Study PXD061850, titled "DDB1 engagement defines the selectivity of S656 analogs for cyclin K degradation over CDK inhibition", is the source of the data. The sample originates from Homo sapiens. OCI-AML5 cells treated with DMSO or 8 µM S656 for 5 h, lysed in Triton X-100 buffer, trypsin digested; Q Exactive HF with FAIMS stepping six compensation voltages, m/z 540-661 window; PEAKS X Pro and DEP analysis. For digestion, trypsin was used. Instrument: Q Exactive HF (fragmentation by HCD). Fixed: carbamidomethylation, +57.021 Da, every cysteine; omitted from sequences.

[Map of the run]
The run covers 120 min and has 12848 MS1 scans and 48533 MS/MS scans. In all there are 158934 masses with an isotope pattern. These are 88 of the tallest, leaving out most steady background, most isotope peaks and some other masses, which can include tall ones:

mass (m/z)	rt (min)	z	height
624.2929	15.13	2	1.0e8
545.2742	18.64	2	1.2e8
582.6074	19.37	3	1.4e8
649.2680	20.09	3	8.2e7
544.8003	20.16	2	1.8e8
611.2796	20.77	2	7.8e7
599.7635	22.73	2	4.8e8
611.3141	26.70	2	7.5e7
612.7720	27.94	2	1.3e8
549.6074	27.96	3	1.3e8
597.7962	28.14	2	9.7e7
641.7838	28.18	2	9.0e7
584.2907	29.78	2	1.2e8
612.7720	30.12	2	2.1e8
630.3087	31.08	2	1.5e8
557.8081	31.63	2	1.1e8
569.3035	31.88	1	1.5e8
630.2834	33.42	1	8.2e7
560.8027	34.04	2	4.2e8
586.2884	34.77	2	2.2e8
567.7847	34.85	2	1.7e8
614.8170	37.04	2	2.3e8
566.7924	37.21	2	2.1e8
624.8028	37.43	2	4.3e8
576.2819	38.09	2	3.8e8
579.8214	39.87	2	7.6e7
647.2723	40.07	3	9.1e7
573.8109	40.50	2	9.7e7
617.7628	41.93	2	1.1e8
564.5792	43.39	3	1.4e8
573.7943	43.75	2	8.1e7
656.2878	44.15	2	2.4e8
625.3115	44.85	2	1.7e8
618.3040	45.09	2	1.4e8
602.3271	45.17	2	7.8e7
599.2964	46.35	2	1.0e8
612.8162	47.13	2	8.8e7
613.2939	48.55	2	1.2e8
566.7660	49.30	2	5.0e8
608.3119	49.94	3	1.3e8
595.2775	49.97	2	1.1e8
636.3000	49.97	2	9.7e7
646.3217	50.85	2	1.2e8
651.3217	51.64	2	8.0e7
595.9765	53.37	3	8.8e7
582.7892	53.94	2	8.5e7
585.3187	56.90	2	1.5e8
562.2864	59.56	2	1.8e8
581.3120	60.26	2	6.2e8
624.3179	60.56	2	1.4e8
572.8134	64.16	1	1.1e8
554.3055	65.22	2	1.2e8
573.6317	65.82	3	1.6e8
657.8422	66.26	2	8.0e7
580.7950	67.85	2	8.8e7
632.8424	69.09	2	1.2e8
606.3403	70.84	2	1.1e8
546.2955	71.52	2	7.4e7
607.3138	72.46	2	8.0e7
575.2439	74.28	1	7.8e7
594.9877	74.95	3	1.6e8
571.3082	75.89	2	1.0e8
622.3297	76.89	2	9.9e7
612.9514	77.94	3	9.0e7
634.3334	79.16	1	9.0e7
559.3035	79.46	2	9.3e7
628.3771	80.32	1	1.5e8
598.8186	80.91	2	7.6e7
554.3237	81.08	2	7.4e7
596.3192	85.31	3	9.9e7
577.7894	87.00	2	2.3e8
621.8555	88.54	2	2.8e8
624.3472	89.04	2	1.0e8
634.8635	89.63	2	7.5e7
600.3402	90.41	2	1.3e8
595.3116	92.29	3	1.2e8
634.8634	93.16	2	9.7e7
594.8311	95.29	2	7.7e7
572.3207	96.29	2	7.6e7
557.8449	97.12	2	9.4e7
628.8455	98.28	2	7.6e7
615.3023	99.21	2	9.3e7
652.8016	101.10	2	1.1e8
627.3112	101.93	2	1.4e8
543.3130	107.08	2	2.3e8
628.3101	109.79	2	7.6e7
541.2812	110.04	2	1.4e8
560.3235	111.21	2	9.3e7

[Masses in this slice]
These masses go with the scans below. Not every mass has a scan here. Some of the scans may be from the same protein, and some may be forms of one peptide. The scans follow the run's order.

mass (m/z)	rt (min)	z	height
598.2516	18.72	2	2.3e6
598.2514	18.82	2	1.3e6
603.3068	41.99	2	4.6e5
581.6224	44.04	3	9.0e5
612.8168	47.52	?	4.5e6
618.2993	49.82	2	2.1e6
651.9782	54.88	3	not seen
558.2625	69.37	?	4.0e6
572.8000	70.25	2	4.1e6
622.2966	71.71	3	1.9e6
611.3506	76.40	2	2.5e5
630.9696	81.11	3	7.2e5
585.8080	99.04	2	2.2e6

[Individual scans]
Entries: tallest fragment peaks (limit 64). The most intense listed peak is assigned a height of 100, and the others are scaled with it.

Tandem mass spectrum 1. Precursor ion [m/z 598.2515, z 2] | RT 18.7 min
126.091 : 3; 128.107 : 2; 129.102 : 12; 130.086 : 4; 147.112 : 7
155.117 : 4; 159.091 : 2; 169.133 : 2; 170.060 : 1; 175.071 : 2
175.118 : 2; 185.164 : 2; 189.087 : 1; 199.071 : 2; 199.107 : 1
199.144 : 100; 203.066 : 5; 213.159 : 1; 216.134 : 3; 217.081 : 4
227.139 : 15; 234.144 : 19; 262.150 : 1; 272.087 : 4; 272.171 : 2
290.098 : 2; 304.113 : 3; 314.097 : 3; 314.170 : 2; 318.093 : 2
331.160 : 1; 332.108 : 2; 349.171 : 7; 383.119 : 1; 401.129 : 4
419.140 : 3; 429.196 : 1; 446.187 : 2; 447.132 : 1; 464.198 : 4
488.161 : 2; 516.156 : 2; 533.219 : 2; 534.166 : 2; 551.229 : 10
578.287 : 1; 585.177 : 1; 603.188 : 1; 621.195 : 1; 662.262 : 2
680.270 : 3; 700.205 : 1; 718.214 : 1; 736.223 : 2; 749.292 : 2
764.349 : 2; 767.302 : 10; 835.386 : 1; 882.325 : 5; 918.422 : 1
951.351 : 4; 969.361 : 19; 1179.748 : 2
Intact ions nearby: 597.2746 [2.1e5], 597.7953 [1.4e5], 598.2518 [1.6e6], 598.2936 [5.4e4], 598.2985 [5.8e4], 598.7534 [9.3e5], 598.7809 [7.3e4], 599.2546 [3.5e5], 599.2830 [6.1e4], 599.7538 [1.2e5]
Fragment matches:
147.112 y1 +K
234.144 y2 +S
349.171 y3 +D
464.198 y4 +D
551.229 y5 +S
680.270 y6 +E
767.302 y7 +S
882.325 y8 +D
969.361 y9 +S
227.139 b2 +(+26.02)-SL
314.170 b3 +S
429.196 b4 +D
129.102 y1-H2O
130.086 y1-NH3
216.134 y2-H2O
331.160 y3-H2O
446.187 y4-H2O
533.219 y5-H2O
662.262 y6-H2O
749.292 y7-H2O
951.351 y9-H2O
199.144 a2
175.071 internal SD-CO
189.087 internal SE-CO
199.071 internal SE-H2O
203.066 internal SD
217.081 internal SE
272.087 internal SDS-H2O
290.098 internal SDS
304.113 internal SES
314.097 internal DSE-H2O
318.093 internal SDD
332.108 internal DSE
419.140 internal SDSE
447.132 internal ESDD
Assignment: (+26.02)-SLSDSESDDSK [more likely than not, 80%]
From: Chromobox protein homolog 3 (CBX3, Q13185), if the peptide is right

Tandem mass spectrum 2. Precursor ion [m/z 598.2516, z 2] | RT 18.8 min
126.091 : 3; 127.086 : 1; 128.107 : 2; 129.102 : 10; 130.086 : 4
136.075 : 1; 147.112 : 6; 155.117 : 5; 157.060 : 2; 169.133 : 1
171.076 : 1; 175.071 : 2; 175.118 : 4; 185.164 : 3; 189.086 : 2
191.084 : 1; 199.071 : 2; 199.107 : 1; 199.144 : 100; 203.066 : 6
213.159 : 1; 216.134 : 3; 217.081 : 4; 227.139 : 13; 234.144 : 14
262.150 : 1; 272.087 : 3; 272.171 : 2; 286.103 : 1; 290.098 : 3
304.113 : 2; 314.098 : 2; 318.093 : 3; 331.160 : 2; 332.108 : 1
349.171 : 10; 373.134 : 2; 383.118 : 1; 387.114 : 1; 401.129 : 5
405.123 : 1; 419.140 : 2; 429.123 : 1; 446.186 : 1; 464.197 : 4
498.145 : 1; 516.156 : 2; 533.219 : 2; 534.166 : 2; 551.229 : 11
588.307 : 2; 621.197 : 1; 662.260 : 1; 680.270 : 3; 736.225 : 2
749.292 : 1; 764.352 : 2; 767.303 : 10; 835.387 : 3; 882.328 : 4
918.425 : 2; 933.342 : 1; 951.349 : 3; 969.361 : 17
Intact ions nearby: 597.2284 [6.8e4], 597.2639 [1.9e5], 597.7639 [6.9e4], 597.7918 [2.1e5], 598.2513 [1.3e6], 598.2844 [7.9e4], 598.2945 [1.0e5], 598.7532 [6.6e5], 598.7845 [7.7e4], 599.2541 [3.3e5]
Fragment matches:
147.112 y1 +K
234.144 y2 +S
349.171 y3 +D
464.197 y4 +D
551.229 y5 +S
680.270 y6 +E
767.303 y7 +S
882.328 y8 +D
969.361 y9 +S
227.139 b2 +(+26.02)-SL
129.102 y1-H2O
130.086 y1-NH3
216.134 y2-H2O
331.160 y3-H2O
446.186 y4-H2O
533.219 y5-H2O
662.260 y6-H2O
749.292 y7-H2O
951.349 y9-H2O
199.144 a2
175.071 internal SD-CO
189.086 internal SE-CO
199.071 internal SE-H2O
203.066 internal SD
217.081 internal SE
272.087 internal SDS-H2O
286.103 internal SES-H2O
290.098 internal SDS
304.113 internal SES
314.098 internal DSE-H2O
318.093 internal SDD
332.108 internal DSE
405.123 internal SDDS
419.140 internal SDSE
Assignment: (+26.02)-SLSDSESDDSK [more likely than not, 75%]
From: Chromobox protein homolog 3 (CBX3, Q13185), if the peptide is right

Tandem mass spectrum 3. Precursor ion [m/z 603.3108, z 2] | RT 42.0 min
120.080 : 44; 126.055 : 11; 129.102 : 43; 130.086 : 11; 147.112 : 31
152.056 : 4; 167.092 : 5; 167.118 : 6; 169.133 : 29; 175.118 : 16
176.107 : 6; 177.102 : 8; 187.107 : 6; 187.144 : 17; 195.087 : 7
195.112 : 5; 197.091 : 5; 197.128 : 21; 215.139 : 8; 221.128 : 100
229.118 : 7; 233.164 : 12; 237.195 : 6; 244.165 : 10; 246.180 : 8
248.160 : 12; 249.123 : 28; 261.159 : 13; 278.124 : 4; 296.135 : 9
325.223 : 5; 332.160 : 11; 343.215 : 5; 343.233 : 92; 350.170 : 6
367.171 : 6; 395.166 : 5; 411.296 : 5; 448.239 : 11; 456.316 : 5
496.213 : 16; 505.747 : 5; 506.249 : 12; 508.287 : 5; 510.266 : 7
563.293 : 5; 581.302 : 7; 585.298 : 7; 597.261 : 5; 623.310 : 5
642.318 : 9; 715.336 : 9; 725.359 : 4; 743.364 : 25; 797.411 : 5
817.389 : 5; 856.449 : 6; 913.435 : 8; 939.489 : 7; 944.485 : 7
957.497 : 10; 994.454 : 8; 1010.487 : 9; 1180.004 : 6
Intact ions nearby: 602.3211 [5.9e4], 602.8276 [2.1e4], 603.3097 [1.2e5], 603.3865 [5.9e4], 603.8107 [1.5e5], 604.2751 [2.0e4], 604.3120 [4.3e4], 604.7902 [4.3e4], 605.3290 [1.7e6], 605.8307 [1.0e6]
Fragment matches:
147.112 y1 +K
248.160 y2 +T
448.239 y4 +AE
585.298 y5 +H
642.318 y6 +G
743.364 y7 +T
856.449 y8 +I
957.497 y9 +T
249.123 b2 +TF
350.170 b3 +T
129.102 y1-H2O
130.086 y1-NH3
725.359 y7-H2O
939.489 y9-H2O
332.160 b3-H2O
221.128 a2
278.124 internal TGH-H2O
296.135 internal TGH
367.171 internal TGHA
395.166 internal GHAE
120.080 Imm-F
Assignment: TFTITGHAETK [almost certain, 99%]
From: Transcription factor BTF3 (BTF3, P20290)

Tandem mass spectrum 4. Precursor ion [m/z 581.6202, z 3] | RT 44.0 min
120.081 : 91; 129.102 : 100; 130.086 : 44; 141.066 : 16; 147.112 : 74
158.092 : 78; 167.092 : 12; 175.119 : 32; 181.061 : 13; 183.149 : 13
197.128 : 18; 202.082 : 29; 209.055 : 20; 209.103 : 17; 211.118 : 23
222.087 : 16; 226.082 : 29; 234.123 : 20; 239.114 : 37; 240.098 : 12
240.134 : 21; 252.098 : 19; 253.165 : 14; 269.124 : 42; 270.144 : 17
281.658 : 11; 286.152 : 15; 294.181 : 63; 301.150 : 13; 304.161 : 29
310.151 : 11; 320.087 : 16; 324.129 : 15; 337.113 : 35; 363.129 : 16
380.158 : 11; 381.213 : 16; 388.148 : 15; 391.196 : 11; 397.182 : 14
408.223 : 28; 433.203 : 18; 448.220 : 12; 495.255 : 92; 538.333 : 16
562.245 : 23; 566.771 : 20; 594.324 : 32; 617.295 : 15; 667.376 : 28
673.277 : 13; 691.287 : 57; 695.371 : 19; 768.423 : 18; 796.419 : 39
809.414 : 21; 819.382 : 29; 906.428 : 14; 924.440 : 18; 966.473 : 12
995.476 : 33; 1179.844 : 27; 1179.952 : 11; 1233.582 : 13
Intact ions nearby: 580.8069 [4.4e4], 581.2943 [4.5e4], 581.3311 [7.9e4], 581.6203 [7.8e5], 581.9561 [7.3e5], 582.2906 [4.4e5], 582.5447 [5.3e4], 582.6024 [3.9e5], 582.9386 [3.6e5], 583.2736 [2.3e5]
Fragment matches:
175.119 y1 +R
304.161 y2 +E
433.203 y3 +E
562.245 y4 +E
691.287 y5 +E
819.382 y6 +K
538.333 b4
667.376 b5 +E
796.419 b6 +E
158.092 y1-NH3
286.152 y2-H2O
673.277 y5-H2O
768.423 a6
Assignment: (+26.02)-LRLEEEQKEEEER [about even, 40%]
From: DDRGK domain-containing protein 1 (DDRGK1, Q96HY6), if the peptide is right

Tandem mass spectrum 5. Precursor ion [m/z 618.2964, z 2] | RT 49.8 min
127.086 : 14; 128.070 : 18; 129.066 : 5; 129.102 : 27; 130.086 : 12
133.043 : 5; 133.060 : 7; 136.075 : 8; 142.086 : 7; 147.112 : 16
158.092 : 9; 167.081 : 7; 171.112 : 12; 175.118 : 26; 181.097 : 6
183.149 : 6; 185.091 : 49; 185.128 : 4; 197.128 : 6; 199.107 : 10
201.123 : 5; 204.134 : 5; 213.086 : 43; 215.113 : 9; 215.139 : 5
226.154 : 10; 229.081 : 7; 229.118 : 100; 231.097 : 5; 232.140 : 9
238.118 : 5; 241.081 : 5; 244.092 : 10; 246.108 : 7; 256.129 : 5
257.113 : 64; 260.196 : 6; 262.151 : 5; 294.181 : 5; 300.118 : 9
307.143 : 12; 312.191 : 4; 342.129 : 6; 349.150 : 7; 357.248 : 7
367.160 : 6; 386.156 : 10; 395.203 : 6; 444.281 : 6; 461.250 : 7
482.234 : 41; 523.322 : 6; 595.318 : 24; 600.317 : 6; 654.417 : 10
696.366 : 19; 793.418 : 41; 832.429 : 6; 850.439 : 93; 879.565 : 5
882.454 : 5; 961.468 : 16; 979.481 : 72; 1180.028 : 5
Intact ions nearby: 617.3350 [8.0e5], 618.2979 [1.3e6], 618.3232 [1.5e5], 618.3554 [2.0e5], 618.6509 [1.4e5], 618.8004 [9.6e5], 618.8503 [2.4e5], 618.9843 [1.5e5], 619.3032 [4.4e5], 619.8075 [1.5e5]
Fragment matches:
175.118 y1 +R
232.140 y2 +G
395.203 y3 +Y
482.234 y4 +S
595.318 y5 +L
696.366 y6 +T
793.418 y7 +P
850.439 y8 +G
979.481 y9 +E
128.070 b1 +(+26.02)-T
257.113 b2 +E
386.156 b3 +E
158.092 y1-NH3
215.113 y2-NH3
832.429 y8-H2O
961.468 y9-H2O
229.118 a2
171.112 internal PT-CO
181.097 internal PT-H2O
197.128 internal TL-H2O
199.107 internal PT
201.123 internal LS
215.139 internal TL
238.118 internal GPT-H2O
256.129 internal GPT
294.181 internal PTL-H2O
312.191 internal PTL
136.075 Imm-Y
Assignment: (+26.02)-TEEGPTLSYGR [more likely than not, 80%]
From: Matrin-3 (MATR3, P43243), if the peptide is right

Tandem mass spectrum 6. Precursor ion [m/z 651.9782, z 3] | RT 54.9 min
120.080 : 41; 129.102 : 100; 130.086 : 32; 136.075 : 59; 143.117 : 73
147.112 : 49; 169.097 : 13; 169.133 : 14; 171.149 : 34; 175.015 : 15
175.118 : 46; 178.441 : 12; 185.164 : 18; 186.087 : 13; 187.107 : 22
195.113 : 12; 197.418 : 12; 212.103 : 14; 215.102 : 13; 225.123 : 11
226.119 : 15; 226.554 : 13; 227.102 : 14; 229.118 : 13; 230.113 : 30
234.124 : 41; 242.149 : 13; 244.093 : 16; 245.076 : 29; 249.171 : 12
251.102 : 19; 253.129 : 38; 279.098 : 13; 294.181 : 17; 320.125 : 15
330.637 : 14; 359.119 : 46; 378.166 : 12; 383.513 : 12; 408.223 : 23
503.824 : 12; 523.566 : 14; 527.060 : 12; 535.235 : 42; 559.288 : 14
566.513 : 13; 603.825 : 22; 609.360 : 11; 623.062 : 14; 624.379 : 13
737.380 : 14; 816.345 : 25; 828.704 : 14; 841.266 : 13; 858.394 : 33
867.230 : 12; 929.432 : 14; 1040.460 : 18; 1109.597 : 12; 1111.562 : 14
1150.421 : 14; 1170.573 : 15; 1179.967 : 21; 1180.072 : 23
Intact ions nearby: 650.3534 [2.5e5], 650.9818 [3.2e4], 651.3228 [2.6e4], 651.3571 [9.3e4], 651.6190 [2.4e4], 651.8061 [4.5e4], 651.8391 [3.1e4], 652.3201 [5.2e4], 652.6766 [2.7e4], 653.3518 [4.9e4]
Fragment matches:
147.112 y1 +K
535.235 y4 +PMC
816.345 y7 +GSH
929.432 y8 +I
1170.573 y10 +LQ
230.113 b2 +TQ
129.102 y1-H2O
130.086 y1-NH3
1040.460 y9-NH3
212.103 b2-H2O
Assignment: TQGGASNPALQIGSHPMCK [highly likely, 90%]
From: Caspase recruitment domain-containing protein 6 (CARD6, Q9BX69)

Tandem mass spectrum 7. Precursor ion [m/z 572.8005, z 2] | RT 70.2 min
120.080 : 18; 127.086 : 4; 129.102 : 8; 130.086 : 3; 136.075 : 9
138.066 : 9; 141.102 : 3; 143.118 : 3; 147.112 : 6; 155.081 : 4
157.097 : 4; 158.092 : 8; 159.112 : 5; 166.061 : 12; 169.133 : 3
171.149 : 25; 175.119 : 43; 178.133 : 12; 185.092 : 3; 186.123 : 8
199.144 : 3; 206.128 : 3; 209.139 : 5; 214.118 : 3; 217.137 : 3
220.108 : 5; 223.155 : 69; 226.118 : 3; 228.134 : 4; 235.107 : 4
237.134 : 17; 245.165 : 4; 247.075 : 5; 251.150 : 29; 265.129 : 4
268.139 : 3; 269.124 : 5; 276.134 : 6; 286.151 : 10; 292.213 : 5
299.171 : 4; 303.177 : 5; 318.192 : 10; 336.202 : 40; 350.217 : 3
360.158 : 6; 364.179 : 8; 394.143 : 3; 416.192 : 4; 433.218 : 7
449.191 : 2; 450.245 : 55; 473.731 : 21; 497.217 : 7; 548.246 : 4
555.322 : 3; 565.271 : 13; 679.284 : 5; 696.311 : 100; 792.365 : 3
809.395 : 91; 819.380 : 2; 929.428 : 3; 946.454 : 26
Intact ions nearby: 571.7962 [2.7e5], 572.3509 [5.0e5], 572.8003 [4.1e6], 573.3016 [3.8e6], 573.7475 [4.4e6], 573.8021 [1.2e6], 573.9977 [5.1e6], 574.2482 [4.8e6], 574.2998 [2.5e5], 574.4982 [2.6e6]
Fragment matches:
175.119 y1 +R
303.177 y2 +Q
450.245 y3 +F
565.271 y4 +D
696.311 y5 +M
809.395 y6 +I
946.454 y7 +H
473.731 y7++
199.144 b2 +VV
336.202 b3 +H
158.092 y1-NH3
286.151 y2-NH3
433.218 y3-NH3
548.246 y4-NH3
679.284 y5-NH3
792.365 y6-NH3
929.428 y7-NH3
318.192 b3-H2O
171.149 a2
209.139 internal VH-CO
223.155 internal HI-CO
237.134 internal VH
247.075 internal MD
251.150 internal HI
276.134 internal FQ
350.217 internal VHI
360.158 internal IMD
394.143 internal MDF
497.217 internal HIMD
120.080 Imm-F
Assignment: VVHIMDFQR [almost certain, 99%]
From: Matrin-3 (MATR3, P43243)

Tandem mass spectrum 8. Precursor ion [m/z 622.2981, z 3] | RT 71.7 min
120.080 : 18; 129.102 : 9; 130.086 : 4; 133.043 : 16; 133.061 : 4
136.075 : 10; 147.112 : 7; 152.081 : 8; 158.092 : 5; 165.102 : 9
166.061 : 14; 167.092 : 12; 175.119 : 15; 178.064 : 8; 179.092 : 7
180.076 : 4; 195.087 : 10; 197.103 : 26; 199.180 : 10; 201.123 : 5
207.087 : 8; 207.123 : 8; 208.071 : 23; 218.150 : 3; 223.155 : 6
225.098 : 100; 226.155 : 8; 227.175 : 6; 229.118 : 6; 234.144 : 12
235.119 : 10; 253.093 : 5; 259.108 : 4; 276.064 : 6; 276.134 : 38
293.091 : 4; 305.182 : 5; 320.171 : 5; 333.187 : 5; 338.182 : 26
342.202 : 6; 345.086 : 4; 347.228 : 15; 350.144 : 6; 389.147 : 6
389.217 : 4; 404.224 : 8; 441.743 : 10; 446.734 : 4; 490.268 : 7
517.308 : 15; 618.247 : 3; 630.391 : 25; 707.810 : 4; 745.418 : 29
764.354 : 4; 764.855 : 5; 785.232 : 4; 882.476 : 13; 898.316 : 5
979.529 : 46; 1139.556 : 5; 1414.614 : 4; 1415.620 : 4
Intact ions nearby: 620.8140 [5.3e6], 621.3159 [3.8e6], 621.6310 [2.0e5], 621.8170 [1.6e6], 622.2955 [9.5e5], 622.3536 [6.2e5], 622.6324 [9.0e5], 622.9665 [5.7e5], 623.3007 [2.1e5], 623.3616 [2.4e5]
Fragment matches:
175.119 y1 +R
333.187 y3 +GT
404.224 y4 +A
517.308 y5 +L
630.391 y6 +I
745.418 y7 +D
882.476 y8 +H
441.743 y8++
979.529 y9 +P
490.268 y9++
1139.556 y10 +C
1414.614 y12 +DC
707.810 y12++
764.354 y13++ +L
225.098 b2 +SH
338.182 b3 +L
618.247 b10++
158.092 y1-NH3
207.087 b2-H2O
320.171 b3-H2O
197.103 a2
199.180 internal LL-CO
201.123 internal LD-CO
207.123 internal PH-CO
227.175 internal LL
229.118 internal LD
235.119 internal PH
253.093 internal HD
276.064 internal DC
342.202 internal LLD
350.144 internal PHD
389.147 internal LDC
133.043 Imm-C(cam)
764.855 y13++ isotope
1415.620 y12 isotope
Assignment: SHLLDCCPHDILAGTR [almost certain, 99%]
From: Putative RNA-binding protein Luc7-like 1 (LUC7L, Q9NQ29)

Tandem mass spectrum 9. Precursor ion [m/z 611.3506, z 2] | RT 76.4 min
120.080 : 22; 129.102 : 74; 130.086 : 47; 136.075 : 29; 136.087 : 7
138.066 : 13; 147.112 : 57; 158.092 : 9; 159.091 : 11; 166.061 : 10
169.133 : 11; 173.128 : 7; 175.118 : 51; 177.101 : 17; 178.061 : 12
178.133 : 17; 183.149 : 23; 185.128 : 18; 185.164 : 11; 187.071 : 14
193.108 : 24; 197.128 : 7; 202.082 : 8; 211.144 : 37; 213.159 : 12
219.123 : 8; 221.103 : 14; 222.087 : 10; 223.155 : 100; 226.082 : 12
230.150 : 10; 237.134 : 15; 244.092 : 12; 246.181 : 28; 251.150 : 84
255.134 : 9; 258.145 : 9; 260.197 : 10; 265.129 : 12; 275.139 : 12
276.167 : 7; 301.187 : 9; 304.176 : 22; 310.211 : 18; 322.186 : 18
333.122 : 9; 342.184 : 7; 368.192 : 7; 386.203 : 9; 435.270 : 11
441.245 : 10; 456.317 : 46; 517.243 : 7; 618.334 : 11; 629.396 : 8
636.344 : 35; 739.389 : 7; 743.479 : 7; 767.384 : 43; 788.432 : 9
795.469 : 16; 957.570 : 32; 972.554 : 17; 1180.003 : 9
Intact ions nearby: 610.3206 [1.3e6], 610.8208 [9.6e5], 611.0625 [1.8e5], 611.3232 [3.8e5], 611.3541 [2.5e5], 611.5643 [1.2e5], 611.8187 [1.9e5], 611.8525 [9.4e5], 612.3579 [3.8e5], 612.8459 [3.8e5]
Fragment matches: none
Assignment: no peptide assigned

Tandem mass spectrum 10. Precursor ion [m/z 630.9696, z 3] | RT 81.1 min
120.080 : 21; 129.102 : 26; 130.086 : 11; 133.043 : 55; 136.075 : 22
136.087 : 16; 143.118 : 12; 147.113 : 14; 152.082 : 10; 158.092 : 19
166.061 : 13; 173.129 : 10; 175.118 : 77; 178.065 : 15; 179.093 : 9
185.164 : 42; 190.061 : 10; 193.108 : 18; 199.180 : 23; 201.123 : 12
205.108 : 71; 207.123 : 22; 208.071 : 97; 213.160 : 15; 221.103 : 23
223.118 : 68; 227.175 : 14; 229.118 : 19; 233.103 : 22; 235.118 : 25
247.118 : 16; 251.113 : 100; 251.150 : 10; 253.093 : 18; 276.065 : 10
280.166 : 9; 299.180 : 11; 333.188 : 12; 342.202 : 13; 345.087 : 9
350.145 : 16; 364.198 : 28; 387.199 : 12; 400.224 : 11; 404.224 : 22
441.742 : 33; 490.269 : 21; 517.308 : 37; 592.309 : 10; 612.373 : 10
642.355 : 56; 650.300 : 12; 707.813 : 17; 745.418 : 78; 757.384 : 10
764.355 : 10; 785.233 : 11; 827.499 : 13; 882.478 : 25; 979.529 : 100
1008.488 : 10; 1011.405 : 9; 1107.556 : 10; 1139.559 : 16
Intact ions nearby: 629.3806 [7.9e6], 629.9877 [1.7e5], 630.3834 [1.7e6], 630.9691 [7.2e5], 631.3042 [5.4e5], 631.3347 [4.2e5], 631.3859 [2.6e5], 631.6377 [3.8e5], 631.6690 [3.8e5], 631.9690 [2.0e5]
Against scan 8, the neutral mass is about 26.01 Da heavier. Recurring here: scan 8's y7, y8, y8++, y9, y9++, y10, y12++ and y13++. Shifted by that mass: that scan's b2 to 251.113, b3 to 364.198.
Fragment matches:
175.118 y1 +R
333.188 y3 +GT
404.224 y4 +A
517.308 y5 +L
745.418 y7 +DI
882.478 y8 +H
441.742 y8++
979.529 y9 +P
490.269 y9++
1139.559 y10 +C
650.300 y11++ +C
707.813 y12++ +D
764.355 y13++ +L
251.113 b2 +(+26.02)-SH
364.198 b3 +L
592.309 b5 +LD
158.092 y1-NH3
387.199 y4-NH3
233.103 b2-H2O
223.118 a2
199.180 internal LL-CO
201.123 internal LD-CO
207.123 internal PH-CO
227.175 internal LL
229.118 internal LD
235.118 internal PH
251.150 internal HL
253.093 internal HD
276.065 internal DC
342.202 internal LLD
350.145 internal PHD
133.043 Imm-C(cam)
Assignment: (+26.02)-SHLLDCCPHDILAGTR [highly likely, 90%]
From: Putative RNA-binding protein Luc7-like 1 (LUC7L, Q9NQ29)

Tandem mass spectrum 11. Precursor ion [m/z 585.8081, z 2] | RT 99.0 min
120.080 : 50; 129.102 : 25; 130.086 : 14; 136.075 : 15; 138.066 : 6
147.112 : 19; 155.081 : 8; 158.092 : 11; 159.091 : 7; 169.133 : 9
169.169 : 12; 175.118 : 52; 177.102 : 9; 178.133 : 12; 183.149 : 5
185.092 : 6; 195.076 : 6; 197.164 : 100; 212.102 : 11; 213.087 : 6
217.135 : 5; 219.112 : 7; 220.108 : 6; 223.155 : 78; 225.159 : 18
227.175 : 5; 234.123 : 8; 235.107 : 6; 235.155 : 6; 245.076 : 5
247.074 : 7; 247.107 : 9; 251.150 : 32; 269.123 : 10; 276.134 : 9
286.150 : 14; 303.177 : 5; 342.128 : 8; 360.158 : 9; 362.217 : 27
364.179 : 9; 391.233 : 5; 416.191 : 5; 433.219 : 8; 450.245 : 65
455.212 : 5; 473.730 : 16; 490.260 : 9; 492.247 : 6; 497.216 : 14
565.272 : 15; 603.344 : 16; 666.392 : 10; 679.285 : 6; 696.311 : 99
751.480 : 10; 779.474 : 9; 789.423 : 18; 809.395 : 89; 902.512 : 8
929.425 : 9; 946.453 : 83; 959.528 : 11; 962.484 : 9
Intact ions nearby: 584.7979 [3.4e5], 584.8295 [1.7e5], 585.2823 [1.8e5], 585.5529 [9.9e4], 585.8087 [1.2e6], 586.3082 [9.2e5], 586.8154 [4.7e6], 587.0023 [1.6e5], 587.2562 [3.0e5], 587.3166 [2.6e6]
Relative to scan 7, the neutral mass is about 26.02 Da heavier. Recurring here: that scan's y1, y2, y3, y4, y5, y6, y7 and y7++. Shifted by that mass: scan 7's b2 to 225.159, b3 to 362.217.
Fragment matches:
175.118 y1 +R
303.177 y2 +Q
450.245 y3 +F
565.272 y4 +D
696.311 y5 +M
809.395 y6 +I
946.453 y7 +H
473.730 y7++
225.159 b2 +(+26.02)-VV
362.217 b3 +H
158.092 y1-NH3
286.150 y2-NH3
433.219 y3-NH3
679.285 y5-NH3
929.425 y7-NH3
197.164 a2
223.155 internal HI-CO
247.074 internal MD
251.150 internal HI
276.134 internal FQ
360.158 internal IMD
497.216 internal HIMD
120.080 Imm-F
Assignment: (+26.02)-VVHIMDFQR [highly likely, 90%]
From: Matrin-3 (MATR3, P43243)

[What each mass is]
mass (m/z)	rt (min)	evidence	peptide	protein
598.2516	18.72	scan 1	(+26.02)-SLSDSESDDSK (uncertain)	CBX3, if the peptide is right
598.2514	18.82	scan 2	(+26.02)-SLSDSESDDSK (uncertain)	CBX3, if the peptide is right
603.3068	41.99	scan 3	TFTITGHAETK	BTF3
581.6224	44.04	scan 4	(+26.02)-LRLEEEQKEEEER (only a guess)	DDRGK1, if the peptide is right
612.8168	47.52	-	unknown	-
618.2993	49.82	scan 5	(+26.02)-TEEGPTLSYGR (uncertain)	MATR3, if the peptide is right
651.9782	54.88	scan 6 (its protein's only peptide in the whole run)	TQGGASNPALQIGSHPMCK	CARD6 (rests on one peptide)
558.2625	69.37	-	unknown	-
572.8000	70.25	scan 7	VVHIMDFQR	MATR3
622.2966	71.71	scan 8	SHLLDCCPHDILAGTR	LUC7L
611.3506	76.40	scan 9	unknown	-
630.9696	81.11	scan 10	(+26.02)-SHLLDCCPHDILAGTR	LUC7L
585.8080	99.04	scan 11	(+26.02)-VVHIMDFQR	MATR3